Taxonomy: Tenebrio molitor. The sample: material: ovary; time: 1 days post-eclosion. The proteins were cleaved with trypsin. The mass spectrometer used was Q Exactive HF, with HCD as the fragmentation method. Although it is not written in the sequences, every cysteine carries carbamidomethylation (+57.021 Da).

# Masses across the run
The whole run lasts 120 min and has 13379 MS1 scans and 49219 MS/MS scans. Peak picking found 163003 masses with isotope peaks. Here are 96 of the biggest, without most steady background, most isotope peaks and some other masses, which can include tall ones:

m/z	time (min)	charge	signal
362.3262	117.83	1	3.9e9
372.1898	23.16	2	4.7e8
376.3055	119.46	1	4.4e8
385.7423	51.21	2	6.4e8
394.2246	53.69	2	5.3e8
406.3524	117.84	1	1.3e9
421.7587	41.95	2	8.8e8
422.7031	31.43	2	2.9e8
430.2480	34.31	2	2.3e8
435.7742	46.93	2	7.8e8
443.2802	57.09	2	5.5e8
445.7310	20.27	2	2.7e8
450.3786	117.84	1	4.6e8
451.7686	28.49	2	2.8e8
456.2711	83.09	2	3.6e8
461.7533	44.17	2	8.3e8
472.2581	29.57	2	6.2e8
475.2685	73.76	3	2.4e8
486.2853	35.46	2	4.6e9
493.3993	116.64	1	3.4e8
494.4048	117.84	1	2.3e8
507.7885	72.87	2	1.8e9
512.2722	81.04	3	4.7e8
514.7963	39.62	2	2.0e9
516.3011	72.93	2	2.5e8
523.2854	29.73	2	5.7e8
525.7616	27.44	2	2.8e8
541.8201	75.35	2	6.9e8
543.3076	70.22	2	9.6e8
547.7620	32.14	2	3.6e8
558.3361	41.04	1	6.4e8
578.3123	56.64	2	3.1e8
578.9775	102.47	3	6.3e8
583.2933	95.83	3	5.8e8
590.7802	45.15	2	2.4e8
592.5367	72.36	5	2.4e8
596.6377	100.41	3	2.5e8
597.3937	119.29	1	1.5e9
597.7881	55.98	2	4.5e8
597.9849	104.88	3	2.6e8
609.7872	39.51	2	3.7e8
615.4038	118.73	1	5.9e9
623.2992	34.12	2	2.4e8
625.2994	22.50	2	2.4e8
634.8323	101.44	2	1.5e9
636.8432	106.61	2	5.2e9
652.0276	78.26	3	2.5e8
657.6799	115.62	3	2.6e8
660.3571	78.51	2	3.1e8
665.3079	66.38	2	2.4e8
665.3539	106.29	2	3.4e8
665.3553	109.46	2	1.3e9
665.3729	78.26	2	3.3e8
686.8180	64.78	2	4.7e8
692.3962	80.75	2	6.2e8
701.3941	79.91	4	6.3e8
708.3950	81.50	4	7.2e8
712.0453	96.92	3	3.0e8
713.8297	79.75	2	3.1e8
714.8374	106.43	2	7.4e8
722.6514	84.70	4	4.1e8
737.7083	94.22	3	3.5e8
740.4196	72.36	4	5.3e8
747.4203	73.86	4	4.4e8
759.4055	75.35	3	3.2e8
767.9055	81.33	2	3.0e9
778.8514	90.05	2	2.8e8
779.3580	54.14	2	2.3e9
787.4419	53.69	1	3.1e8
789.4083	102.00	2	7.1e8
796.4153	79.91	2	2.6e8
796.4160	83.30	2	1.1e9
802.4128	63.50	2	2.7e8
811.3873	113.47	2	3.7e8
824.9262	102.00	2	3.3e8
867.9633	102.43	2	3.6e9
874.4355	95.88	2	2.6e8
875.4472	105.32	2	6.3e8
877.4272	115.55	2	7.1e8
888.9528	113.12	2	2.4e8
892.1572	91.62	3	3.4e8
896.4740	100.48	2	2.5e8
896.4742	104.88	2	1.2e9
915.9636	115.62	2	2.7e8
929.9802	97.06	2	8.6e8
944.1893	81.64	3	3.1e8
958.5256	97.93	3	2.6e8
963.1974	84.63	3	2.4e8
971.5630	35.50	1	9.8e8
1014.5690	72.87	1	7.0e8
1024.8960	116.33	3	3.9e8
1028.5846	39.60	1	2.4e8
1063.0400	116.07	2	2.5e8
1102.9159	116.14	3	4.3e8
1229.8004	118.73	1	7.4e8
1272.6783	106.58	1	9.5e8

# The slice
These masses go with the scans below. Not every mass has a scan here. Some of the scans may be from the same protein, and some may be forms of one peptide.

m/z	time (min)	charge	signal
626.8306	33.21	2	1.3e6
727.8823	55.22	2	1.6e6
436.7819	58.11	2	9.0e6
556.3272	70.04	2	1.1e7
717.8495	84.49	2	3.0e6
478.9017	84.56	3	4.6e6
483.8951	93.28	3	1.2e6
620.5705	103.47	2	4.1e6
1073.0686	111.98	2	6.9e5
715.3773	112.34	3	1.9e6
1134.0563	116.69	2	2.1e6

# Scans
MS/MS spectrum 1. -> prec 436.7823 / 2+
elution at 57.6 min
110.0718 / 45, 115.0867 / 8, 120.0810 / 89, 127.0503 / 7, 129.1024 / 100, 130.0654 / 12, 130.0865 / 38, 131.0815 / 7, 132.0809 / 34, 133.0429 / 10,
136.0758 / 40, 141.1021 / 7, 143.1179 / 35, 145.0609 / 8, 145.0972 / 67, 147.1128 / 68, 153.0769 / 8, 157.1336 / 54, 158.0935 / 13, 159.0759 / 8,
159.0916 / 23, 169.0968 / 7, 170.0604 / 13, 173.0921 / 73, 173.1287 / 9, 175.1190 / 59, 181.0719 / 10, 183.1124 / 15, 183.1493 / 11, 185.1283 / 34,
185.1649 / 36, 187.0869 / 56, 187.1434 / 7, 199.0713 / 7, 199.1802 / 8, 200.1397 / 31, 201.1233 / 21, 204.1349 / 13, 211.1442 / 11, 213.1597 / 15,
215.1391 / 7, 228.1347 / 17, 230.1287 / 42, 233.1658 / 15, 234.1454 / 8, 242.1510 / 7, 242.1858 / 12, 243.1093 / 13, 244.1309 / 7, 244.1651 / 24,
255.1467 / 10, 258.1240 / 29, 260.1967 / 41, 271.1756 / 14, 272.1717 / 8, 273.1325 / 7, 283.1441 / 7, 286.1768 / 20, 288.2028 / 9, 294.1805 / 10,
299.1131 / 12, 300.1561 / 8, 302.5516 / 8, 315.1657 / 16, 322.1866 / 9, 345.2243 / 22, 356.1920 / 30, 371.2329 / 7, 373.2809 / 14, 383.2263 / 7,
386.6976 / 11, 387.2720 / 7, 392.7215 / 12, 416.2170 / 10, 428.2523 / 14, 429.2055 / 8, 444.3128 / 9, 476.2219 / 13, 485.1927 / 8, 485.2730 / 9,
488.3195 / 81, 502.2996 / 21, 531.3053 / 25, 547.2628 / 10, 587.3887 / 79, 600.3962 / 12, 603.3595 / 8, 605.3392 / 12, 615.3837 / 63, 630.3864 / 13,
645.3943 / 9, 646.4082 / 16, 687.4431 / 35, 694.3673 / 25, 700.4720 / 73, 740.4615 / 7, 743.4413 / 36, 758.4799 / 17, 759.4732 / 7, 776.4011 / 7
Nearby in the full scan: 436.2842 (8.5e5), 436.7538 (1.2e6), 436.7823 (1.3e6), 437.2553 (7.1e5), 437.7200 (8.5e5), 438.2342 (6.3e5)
Labelled peaks: 145.0972: a2, 158.0935: y1-NH3, 173.0921: b2, 175.1190: y1, 271.1756: y2-NH3, 286.1768: b3, 288.2028: y2, 387.2720: y3, 488.3195: y4, 587.3887: y5, 700.4720: y6
Proposed sequence: TALVTVLR
Est. probability: 0.99
Alternative assignments: none close

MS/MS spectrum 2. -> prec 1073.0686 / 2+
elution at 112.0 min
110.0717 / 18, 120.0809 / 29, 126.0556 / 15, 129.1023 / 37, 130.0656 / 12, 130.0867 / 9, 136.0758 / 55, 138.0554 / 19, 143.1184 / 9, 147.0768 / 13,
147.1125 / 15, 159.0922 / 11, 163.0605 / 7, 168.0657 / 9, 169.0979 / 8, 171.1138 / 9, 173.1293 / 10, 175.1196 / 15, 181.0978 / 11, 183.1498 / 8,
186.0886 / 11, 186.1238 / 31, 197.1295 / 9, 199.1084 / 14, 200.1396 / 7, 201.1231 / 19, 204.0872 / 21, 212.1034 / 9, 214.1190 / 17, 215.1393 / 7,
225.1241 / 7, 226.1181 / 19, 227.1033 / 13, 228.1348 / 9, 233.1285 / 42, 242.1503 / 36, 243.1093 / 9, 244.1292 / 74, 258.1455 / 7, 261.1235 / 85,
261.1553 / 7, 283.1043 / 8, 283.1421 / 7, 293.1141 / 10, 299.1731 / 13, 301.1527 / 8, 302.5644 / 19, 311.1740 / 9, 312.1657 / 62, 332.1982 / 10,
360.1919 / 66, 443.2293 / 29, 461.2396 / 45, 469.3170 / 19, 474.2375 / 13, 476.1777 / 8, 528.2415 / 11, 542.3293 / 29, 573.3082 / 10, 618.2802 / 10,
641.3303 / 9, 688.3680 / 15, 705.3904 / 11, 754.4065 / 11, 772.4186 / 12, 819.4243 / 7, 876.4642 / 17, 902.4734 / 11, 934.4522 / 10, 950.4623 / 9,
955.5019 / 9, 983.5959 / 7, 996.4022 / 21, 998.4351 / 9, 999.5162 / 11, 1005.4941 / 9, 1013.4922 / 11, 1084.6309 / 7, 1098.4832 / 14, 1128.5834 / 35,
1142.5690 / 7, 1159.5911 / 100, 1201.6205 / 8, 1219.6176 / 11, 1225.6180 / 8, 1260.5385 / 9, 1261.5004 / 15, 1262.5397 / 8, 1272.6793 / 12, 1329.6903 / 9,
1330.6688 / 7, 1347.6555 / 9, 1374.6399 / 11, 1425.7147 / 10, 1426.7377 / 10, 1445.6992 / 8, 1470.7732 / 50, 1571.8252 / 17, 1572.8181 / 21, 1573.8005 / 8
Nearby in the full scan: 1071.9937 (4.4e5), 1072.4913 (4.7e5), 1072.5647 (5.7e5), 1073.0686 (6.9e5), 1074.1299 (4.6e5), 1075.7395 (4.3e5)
Labelled peaks: 129.1023: y1-H2O, 130.0867: y1-NH3, 136.0758: imm(Y), 147.1125: y1, 159.0922: imm(W), 186.1238: a2, 214.1190: b2, 283.1421: internal PNA, 299.1731: internal NAI, 311.1740: b3, 360.1919: internal VPY, 461.2396: internal PYVT, 474.2375: b4, 542.3293: y5, 573.3082: b5, 688.3680: y6-NH3, 705.3904: y6, 819.4243: y7, 876.4642: y8, 1142.5690: y10-NH3, 1159.5911: y10, 1272.6793: y11, 1470.7732: y13, 1571.8252: y14, 1572.8181: y14+i
Proposed sequence: NVPYVTPTIPWGNYPNAIK selected as M+1
Est. probability: 0.99
Alternative assignments: none close

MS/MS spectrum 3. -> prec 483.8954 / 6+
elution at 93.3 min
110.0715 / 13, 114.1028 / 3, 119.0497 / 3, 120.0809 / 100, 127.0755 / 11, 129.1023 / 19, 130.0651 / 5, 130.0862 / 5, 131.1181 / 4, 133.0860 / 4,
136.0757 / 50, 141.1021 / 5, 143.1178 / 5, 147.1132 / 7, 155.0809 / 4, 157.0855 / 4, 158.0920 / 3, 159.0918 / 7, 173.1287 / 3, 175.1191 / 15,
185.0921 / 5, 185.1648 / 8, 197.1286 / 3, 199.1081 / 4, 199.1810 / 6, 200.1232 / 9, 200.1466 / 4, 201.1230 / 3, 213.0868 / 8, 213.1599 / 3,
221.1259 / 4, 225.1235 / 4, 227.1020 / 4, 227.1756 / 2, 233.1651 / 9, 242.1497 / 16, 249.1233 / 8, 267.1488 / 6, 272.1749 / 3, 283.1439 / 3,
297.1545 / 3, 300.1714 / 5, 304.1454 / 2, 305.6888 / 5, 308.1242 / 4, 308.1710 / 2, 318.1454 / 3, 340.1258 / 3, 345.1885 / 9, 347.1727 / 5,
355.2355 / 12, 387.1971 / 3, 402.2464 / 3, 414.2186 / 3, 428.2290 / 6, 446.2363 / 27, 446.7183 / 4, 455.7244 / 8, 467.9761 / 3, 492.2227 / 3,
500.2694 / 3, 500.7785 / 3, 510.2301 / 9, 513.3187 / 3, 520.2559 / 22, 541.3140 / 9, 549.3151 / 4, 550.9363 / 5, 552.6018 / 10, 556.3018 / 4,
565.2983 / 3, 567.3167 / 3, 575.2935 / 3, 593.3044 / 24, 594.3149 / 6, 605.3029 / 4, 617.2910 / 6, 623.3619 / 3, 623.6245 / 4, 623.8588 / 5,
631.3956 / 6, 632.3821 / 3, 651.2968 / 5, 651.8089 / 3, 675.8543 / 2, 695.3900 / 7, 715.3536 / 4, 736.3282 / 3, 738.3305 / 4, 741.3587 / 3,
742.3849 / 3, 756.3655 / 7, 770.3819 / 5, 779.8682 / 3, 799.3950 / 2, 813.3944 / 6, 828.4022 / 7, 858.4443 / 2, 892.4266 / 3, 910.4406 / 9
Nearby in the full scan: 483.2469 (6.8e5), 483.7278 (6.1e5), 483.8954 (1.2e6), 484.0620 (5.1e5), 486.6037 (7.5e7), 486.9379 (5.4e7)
Labelled peaks: 110.0715: imm(H), 120.0809: imm(F), 143.1178: a2, 158.0920: y1-NH3, 175.1191: y1, 304.1454: b6²⁺, 308.1710: b3, 340.1258: internal HSD, 347.1727: y8³⁺, 387.1971: y3, 414.2186: y6²⁺, 492.2227: b5-H2O, 510.2301: b5, 520.2559: y8²⁺, 552.6018: y13³⁺, 617.2910: internal PEKFD, 651.2968: y10²⁺, 715.3536: y11²⁺, 736.3282: b7, 779.8682: y12²⁺, 828.4022: y13²⁺
Proposed sequence: GLHSDPEFFPDPEKFDPDRFHPDR selected as M+1
Est. probability: 0.99
Alternative assignments: none close

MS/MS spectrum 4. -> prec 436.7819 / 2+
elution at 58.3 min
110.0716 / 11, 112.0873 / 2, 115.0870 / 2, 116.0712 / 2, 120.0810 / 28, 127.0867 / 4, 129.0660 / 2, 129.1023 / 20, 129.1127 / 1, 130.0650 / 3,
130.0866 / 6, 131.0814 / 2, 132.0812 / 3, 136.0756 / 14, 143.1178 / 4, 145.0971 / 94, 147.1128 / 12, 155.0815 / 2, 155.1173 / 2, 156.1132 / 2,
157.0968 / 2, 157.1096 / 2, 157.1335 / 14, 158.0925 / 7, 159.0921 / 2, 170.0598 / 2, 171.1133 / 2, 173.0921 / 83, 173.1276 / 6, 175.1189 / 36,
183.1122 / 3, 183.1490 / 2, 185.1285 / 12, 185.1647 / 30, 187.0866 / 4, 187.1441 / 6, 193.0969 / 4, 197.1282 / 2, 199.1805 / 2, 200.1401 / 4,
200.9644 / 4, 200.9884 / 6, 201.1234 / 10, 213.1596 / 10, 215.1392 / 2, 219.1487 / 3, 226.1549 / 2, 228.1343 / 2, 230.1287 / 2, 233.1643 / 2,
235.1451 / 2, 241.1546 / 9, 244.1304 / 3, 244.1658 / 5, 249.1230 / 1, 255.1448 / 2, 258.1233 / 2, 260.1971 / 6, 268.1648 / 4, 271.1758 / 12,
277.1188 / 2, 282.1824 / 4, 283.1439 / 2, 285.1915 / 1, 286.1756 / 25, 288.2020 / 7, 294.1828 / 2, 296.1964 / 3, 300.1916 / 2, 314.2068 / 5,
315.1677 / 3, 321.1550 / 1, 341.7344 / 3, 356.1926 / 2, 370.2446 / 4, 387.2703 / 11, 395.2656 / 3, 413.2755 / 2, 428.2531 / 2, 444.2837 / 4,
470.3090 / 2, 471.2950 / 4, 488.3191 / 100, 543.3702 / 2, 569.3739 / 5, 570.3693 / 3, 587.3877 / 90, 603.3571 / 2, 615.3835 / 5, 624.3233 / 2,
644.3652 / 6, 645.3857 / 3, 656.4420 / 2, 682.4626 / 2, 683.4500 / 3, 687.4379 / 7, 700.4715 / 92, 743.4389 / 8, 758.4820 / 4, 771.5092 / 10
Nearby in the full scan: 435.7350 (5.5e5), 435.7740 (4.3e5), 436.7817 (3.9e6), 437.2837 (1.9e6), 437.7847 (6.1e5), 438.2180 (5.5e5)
Same precursor as scan 1. Recurring here: that scan's b2, b3, y1, y2, y3, y4, y5 and y6.
Labelled peaks: 112.0873: imm(R-NH3), 129.1127: imm(R), 145.0971: a2, 155.0815: b2-H2O, 157.1096: y1-H2O, 157.1335: internal AL-CO, 158.0925: y1-NH3, 173.0921: b2, 173.1276: internal VT-CO, 175.1189: y1, 183.1122: internal VT-H2O, 185.1285: internal AL, 185.1647: internal LV-CO, 201.1234: internal VT, 213.1596: internal LV, 268.1648: b3-H2O, 271.1758: y2-NH3, 282.1824: internal VTV-H2O, 285.1915: y5-H2O²⁺, 286.1756: b3, 288.2020: y2, 296.1964: internal LVT-H2O, 300.1916: internal VTV, 314.2068: internal LVT, 341.7344: y6-H2O²⁺, 370.2446: y3-NH3, 387.2703: y3, 413.2755: internal LVTV, 470.3090: y4-H2O, 471.2950: y4-NH3, 488.3191: y4, 569.3739: y5-H2O, 587.3877: y5, 682.4626: y6-H2O, 683.4500: y6-NH3, 700.4715: y6, 771.5092: y7
Proposed sequence: TALVTVLR
Est. probability: 0.99
Alternative assignments: none close

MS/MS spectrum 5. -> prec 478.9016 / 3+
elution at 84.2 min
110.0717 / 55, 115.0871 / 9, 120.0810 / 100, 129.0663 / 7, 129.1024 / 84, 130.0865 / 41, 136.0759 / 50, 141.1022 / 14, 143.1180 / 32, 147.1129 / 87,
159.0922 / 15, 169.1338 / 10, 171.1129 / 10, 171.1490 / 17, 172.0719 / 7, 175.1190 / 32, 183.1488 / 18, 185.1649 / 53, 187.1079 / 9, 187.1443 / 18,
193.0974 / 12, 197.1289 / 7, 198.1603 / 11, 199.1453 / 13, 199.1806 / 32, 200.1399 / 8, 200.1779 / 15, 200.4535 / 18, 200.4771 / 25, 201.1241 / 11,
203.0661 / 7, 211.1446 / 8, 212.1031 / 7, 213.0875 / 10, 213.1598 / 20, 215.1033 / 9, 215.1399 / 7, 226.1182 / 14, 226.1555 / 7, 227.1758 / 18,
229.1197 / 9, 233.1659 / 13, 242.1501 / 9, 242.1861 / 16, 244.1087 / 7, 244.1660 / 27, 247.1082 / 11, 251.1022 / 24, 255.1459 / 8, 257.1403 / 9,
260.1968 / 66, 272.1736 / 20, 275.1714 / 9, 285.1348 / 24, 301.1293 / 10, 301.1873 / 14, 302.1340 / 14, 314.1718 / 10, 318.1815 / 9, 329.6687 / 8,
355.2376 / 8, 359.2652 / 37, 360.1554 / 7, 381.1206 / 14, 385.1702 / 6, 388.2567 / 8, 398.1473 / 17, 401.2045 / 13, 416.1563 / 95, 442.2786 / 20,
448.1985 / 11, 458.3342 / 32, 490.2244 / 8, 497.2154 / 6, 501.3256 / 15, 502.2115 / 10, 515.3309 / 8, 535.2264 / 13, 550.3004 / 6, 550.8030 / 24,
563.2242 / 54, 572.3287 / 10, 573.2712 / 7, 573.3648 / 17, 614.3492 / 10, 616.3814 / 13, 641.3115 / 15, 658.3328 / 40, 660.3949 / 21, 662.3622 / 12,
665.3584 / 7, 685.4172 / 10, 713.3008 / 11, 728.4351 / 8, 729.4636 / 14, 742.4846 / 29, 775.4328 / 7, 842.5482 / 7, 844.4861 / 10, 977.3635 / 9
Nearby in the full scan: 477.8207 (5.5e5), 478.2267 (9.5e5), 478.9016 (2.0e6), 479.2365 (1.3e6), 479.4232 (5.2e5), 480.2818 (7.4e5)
Labelled peaks: 110.0717: imm(H), 120.0810: imm(F), 129.1024: y1-H2O, 130.0865: y1-NH3, 136.0759: imm(Y), 147.1129: y1, 242.1861: y2-H2O, 251.1022: a2, 260.1968: y2, 302.1340: internal SDV, 314.1718: internal DVV, 359.2652: y3, 360.1554: internal FPD, 398.1473: b3-H2O, 401.2045: internal SDVV, 416.1563: b3, 448.1985: internal YHF, 458.3342: y4, 497.2154: internal HFPD, 535.2264: a4, 563.2242: b4, 573.3648: y5, 660.3949: y6, 977.3635: b8
Proposed sequence: DYHFPDSDVVLK
Est. probability: 0.99
Alternative assignments: none close

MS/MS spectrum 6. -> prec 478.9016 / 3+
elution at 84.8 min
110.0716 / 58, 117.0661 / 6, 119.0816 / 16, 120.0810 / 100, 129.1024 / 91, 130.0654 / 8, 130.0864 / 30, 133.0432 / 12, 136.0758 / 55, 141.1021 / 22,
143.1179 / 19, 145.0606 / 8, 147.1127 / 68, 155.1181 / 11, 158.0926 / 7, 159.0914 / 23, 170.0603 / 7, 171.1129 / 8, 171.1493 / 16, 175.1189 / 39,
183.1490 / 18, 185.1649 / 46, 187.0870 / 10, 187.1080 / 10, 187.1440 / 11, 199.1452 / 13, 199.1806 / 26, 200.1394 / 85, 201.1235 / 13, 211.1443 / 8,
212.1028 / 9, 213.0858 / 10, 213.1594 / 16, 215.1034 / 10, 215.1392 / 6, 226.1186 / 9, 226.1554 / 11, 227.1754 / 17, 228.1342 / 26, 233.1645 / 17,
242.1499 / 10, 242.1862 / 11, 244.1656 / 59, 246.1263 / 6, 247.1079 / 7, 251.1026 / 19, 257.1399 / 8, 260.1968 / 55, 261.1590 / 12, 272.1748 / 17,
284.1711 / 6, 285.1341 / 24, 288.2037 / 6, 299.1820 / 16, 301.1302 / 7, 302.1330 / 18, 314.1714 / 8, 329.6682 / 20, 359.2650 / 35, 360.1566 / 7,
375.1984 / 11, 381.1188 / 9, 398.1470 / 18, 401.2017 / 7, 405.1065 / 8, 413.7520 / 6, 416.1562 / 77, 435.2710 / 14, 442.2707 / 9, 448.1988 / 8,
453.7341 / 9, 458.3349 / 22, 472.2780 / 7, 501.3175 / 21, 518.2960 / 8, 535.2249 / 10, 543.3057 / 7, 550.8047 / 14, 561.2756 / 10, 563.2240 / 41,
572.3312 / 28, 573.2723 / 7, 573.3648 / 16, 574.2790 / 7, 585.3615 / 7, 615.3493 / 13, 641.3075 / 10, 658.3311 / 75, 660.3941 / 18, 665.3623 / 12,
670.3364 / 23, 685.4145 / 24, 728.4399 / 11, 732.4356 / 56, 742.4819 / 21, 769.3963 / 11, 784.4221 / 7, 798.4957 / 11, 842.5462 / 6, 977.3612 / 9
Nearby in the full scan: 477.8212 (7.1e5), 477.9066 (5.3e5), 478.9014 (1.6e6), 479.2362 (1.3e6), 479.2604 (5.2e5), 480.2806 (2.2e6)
Same precursor as scan 5. Shared peaks include scan 5's b4, b8, y1, y2, y3, y4, y5 and y6.
Labelled peaks: 110.0716: imm(H), 120.0810: imm(F), 129.1024: y1-H2O, 130.0864: y1-NH3, 136.0758: imm(Y), 147.1127: y1, 242.1862: y2-H2O, 251.1026: a2, 260.1968: y2, 302.1330: internal SDV, 314.1714: internal DVV, 359.2650: y3, 360.1566: internal FPD, 398.1470: b3-H2O, 401.2017: internal SDVV, 416.1562: b3, 448.1988: internal YHF, 458.3349: y4, 563.2240: b4, 573.3648: y5, 660.3941: y6, 977.3612: b8
Proposed sequence: DYHFPDSDVVLK
Est. probability: 0.99
Alternative assignments: none close

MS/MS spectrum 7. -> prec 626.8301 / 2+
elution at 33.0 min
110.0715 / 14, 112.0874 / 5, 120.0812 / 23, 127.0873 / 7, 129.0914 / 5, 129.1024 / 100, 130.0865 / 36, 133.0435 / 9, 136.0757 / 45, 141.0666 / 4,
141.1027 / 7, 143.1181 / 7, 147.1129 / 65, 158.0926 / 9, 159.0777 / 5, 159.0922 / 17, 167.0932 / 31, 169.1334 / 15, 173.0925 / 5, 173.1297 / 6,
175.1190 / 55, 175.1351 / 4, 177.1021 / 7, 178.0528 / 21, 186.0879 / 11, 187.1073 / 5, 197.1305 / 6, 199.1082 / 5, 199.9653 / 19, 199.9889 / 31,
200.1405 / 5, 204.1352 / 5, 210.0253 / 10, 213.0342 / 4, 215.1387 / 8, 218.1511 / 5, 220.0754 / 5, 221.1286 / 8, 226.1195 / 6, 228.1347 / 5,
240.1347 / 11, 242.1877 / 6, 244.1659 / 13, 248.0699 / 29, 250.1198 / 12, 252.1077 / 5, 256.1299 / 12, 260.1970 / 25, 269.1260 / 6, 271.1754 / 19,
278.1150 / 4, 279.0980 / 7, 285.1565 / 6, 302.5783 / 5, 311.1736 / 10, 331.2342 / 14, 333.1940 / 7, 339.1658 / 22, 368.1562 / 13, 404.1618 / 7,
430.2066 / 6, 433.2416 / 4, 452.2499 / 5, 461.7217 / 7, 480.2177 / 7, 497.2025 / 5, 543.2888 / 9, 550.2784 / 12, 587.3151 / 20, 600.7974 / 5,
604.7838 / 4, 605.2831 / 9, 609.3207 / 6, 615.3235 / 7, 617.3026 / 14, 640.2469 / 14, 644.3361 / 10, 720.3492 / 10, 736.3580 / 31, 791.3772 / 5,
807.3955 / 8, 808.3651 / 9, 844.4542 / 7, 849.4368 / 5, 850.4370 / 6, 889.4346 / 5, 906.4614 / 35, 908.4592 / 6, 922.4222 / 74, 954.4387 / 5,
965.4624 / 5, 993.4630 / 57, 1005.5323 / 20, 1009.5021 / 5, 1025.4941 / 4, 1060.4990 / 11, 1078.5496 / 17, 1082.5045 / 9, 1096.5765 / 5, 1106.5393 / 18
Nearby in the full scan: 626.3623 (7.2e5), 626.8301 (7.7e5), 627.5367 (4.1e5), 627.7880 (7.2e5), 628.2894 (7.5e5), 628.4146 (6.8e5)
Labelled peaks: 112.0874: imm(R-NH3), 129.1024: y1-H2O, 130.0865: y1-NH3, 136.0757: imm(Y), 147.1129: y1, 242.1877: y2-H2O, 260.1970: y2, 331.2342: y3, 430.2066: b4, 461.7217: b8²⁺, 543.2888: b5, 609.3207: y5, 644.3361: b6, 807.3955: b7, 922.4222: b8, 965.4624: a9, 993.4630: b9, 1009.5021: y9, 1078.5496: a10, 1106.5393: b10
Proposed sequence: SRGEITYDAIK
Est. probability: 0.99
Alternative assignments: none close

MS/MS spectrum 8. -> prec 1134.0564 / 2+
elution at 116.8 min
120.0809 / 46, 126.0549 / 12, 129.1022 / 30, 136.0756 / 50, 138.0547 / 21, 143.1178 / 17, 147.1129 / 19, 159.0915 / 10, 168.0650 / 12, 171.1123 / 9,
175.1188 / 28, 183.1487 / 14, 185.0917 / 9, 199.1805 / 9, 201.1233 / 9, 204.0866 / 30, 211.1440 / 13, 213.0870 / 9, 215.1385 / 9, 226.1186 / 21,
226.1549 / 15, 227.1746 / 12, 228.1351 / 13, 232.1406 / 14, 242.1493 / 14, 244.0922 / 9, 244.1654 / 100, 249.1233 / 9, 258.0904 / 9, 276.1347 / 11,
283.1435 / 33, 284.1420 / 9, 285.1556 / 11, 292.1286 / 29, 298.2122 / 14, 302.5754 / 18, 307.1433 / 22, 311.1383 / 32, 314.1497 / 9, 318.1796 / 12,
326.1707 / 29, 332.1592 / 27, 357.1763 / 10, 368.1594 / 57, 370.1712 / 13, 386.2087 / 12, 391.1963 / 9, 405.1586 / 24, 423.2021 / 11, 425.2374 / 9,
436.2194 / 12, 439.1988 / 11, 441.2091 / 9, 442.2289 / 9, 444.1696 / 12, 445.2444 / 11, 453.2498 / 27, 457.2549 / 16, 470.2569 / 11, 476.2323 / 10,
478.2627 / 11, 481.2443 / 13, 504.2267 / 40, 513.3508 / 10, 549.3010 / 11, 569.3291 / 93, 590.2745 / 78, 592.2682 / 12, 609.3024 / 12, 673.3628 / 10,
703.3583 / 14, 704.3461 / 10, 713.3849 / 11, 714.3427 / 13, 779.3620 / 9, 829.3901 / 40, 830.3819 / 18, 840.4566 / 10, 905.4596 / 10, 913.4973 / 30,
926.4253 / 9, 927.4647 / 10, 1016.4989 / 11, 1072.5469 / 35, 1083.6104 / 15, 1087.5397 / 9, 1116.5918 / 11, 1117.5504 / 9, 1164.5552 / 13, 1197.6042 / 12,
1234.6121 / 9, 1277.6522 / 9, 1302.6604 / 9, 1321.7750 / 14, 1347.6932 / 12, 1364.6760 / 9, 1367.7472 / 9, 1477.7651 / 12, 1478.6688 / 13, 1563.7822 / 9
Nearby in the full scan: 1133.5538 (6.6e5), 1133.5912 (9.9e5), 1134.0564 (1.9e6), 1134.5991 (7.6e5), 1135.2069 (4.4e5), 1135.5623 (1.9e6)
Labelled peaks: 120.0809: imm(F), 129.1022: y1-H2O, 136.0756: imm(Y), 147.1129: y1, 226.1549: y2-H2O, 244.1654: y2, 283.1435: a2, 311.1383: b2, 318.1796: internal FGI, 326.1707: internal PID, 368.1594: b3, 405.1586: internal PCF, 423.2021: internal QFF, 425.2374: internal VPID, 439.1988: internal YQF, 453.2498: a4, 481.2443: b4, 504.2267: internal PCFV, 569.3291: y5, 1072.5469: y9
Proposed sequence: YFGIYQFFQPCFVPIDPK selected as M+1
Est. probability: 0.90
Alternative assignments: none close

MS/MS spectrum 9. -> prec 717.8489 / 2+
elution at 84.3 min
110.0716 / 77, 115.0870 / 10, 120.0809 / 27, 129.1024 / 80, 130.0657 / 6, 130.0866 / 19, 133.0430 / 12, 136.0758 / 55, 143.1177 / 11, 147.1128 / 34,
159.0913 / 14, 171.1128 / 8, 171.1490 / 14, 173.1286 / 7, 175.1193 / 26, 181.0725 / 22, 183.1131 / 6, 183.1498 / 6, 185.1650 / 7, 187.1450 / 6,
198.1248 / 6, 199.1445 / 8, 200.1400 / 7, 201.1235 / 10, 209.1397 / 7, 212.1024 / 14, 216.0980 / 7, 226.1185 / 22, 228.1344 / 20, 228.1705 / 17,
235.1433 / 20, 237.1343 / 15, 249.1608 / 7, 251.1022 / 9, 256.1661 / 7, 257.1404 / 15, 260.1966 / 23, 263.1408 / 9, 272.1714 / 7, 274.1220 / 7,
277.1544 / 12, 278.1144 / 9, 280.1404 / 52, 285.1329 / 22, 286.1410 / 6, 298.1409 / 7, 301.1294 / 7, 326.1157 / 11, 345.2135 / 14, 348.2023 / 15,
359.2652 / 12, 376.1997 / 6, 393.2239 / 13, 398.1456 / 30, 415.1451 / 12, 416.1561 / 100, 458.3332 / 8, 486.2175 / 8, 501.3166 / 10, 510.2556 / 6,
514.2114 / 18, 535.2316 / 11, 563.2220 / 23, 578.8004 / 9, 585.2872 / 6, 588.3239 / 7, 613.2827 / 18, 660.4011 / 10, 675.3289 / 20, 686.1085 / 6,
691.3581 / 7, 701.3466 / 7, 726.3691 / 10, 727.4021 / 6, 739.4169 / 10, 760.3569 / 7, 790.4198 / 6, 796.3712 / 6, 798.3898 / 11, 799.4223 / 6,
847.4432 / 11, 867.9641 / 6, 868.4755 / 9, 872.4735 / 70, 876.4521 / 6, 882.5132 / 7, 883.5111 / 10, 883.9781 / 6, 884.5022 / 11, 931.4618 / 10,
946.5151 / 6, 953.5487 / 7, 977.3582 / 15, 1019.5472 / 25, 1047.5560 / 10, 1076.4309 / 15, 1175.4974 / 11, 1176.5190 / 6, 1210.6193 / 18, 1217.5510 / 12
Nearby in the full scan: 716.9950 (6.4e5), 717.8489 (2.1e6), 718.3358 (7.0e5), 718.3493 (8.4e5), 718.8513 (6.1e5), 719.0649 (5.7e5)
The same neutral mass as scan 5, at another charge and at about the same time. Shared peaks include that scan's b3, b4, b8, y1, y2, y3 and y4.
Labelled peaks: 110.0716: imm(H), 120.0809: imm(F), 129.1024: y1-H2O, 130.0866: y1-NH3, 136.0758: imm(Y), 147.1128: y1, 251.1022: a2, 260.1966: y2, 359.2652: y3, 398.1456: b3-H2O, 415.1451: internal PDSD, 416.1561: b3, 458.3332: y4, 514.2114: internal PDSDV, 535.2316: a4, 563.2220: b4, 578.8004: y10²⁺, 613.2827: internal PDSDVV, 872.4735: y8, 977.3582: b8, 1019.5472: y9, 1076.4309: b9, 1175.4974: b10
Proposed sequence: DYHFPDSDVVLK
Est. probability: 0.99
Alternative assignments: none close

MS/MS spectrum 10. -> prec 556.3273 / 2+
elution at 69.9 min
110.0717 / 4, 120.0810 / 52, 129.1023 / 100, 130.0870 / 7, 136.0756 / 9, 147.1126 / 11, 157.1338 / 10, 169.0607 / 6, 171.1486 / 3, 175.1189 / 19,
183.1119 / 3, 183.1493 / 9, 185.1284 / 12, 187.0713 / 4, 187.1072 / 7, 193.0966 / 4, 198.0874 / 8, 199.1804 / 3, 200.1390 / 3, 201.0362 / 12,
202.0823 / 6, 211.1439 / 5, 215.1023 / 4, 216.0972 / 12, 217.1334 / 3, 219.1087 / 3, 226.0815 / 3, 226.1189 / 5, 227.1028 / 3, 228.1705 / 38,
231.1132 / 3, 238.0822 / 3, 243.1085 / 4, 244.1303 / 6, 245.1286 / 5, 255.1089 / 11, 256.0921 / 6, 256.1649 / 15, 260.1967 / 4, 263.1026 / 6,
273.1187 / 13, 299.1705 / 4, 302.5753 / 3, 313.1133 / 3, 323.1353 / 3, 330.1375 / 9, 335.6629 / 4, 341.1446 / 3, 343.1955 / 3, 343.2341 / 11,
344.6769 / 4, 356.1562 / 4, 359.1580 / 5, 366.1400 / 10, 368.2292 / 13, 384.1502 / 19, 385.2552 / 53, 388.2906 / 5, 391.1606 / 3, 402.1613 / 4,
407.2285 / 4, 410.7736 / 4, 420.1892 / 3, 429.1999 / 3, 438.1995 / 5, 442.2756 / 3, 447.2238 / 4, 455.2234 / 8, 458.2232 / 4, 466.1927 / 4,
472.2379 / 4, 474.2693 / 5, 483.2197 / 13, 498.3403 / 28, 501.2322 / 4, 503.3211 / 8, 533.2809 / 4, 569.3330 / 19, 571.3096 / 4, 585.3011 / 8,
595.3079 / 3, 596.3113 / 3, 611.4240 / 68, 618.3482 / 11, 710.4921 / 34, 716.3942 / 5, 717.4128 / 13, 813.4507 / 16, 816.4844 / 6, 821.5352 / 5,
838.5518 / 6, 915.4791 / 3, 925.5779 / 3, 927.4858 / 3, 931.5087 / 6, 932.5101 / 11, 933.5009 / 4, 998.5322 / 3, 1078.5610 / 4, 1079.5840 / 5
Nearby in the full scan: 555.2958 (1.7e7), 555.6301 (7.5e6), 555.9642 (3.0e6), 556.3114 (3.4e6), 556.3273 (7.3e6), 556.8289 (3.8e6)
Labelled peaks: 169.0607: b2-H2O, 175.1189: y1, 187.0713: b2, 255.1089: internal GSQ-H2O, 256.0921: b3-H2O, 273.1187: internal GSQ, 368.2292: y3-NH3, 384.1502: b4-H2O, 385.2552: y3, 402.1613: b4, 483.2197: b5-H2O, 498.3403: y4, 501.2322: b5, 611.4240: y5, 710.4921: y6, 838.5518: y7, 925.5779: y8
Proposed sequence: EGSQVLIPIR
Est. probability: 0.99
Alternative assignments: none close

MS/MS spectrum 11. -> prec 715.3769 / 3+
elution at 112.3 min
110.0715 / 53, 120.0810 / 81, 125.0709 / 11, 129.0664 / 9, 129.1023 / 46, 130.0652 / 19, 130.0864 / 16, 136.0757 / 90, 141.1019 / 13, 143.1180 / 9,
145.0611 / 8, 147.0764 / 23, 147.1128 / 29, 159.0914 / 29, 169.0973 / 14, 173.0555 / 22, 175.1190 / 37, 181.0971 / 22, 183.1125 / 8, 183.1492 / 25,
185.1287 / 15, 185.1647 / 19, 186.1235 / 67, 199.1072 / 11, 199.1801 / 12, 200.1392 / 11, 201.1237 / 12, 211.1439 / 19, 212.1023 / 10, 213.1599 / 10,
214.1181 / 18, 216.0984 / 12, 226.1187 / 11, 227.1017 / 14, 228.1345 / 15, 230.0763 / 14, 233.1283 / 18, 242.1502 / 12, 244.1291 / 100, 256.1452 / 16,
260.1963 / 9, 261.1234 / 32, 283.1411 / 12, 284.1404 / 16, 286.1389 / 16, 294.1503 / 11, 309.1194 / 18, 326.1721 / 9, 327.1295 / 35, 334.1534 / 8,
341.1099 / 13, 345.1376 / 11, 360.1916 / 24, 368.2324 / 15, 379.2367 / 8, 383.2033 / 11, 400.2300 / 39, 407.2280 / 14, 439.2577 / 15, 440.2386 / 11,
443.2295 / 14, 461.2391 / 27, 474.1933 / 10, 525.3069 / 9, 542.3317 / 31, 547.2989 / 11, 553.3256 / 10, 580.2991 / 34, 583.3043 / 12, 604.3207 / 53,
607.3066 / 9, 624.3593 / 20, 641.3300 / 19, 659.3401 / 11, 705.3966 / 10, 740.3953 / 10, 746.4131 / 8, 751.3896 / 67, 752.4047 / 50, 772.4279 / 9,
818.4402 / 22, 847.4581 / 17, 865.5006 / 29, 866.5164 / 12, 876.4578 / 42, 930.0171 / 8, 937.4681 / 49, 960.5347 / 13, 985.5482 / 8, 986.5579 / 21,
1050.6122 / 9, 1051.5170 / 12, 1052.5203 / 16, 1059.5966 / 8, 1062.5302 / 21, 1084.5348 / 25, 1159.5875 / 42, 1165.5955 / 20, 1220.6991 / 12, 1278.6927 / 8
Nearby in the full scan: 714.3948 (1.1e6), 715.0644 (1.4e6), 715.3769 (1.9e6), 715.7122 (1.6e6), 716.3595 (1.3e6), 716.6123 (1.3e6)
Labelled peaks: 129.1023: y1-H2O, 130.0864: y1-NH3, 136.0757: imm(Y), 147.1128: y1, 159.0914: imm(W), 186.1235: a2, 214.1181: b2, 260.1963: y2, 283.1411: internal PNA, 294.1503: b3-NH3, 360.1916: internal VPY, 461.2391: internal PYVT, 525.3069: y5-NH3, 542.3317: y5, 580.2991: y10²⁺, 659.3401: internal PYVTPT, 705.3966: y6, 876.4578: y8, 985.5482: b9, 1062.5302: y9, 1159.5875: y10
Proposed sequence: NVPYVTPTIPWGNYPNAIK
Est. probability: 0.90
Alternative assignments: none close

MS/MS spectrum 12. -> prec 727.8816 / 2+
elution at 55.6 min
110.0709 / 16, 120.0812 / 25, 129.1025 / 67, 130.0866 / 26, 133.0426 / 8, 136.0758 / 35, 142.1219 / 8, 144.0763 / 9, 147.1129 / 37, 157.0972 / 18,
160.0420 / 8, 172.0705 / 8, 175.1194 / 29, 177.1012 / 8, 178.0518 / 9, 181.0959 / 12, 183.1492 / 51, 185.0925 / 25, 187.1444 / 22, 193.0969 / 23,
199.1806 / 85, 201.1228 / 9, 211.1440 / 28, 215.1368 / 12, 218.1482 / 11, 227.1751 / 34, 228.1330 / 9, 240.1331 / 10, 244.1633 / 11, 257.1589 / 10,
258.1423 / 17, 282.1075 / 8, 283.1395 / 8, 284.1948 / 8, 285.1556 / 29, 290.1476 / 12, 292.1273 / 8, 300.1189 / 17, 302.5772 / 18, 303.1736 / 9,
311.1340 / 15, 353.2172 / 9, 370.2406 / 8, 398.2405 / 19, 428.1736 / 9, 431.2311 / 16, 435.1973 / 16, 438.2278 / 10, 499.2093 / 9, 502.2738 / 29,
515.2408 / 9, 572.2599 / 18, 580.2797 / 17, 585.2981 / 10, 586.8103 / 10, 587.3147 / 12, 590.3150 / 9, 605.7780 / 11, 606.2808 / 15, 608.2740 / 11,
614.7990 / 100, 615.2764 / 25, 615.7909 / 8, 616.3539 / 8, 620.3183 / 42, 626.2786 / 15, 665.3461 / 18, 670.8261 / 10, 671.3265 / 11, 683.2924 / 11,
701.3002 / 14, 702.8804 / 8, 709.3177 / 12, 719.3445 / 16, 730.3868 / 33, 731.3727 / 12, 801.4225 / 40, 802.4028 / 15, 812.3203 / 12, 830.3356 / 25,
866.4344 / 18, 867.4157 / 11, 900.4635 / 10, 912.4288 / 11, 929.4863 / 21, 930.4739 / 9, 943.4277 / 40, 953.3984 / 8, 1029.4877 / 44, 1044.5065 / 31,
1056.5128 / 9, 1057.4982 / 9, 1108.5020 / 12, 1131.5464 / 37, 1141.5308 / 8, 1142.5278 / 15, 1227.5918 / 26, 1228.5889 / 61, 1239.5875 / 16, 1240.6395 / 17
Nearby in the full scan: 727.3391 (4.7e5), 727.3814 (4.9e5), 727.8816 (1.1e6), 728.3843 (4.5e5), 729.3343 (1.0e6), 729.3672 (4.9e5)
Labelled peaks: 110.0709: imm(H), 129.1025: y1-H2O, 130.0866: y1-NH3, 133.0426: imm(C(cam)), 147.1129: y1, 199.1806: a2, 227.1751: b2, 257.1589: y2-H2O, 258.1423: y2-NH3, 284.1948: b3, 285.1556: internal LGN, 398.2405: b4, 435.1973: y3, 572.2599: y4, 605.7780: y10-NH3²⁺, 606.2808: y10-NH3²⁺+i, 670.8261: y11²⁺, 671.3265: y11²⁺+i, 683.2924: y5-H2O, 701.3002: y5, 812.3203: y6-H2O, 830.3356: y6, 943.4277: y7, 1056.5128: y8, 1227.5918: y10, 1228.5889: y10+i
Proposed sequence: ILGNILEEHCQK selected as M+1
Est. probability: 0.99
Alternative assignments: none close

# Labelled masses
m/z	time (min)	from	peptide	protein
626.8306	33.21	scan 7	SRGEITYDAIK	Cytochrome P450 monooxygenase (A0A8J6HEQ1)
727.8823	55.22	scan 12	ILGNILEEHCQK selected as M+1	Cytochrome P450 monooxygenase (A0A8J6HEQ1)
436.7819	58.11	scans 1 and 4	TALVTVLR	Cytochrome P450 monooxygenase (A0A8J6HEQ1)
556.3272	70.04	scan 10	EGSQVLIPIR	Cytochrome P450 monooxygenase (A0A8J6HEQ1)
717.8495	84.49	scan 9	DYHFPDSDVVLK	Cytochrome P450 monooxygenase (A0A8J6HEQ1)
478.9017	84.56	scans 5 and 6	DYHFPDSDVVLK	Cytochrome P450 monooxygenase (A0A8J6HEQ1)
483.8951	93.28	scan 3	GLHSDPEFFPDPEKFDPDRFHPDR selected as M+1	Cytochrome P450 monooxygenase (A0A8J6HEQ1)
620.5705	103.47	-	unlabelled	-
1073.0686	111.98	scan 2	NVPYVTPTIPWGNYPNAIK selected as M+1	Cytochrome P450 monooxygenase (A0A8J6HEQ1)
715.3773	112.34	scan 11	NVPYVTPTIPWGNYPNAIK	Cytochrome P450 monooxygenase (A0A8J6HEQ1)
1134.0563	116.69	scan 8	YFGIYQFFQPCFVPIDPK selected as M+1	Cytochrome P450 monooxygenase (A0A8J6HEQ1)

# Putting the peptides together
- Scans 1, 2, 3, 4, 5, 6, 7, 8, 9, 10, 11 and 12: 8 peptides of Cytochrome P450 monooxygenase (GEV33_009475, A0A8J6HEQ1). These scans cover residues 33-51, 74-91, 159-170, 339-349, 378-423 and 454-461 of its 1009 residues.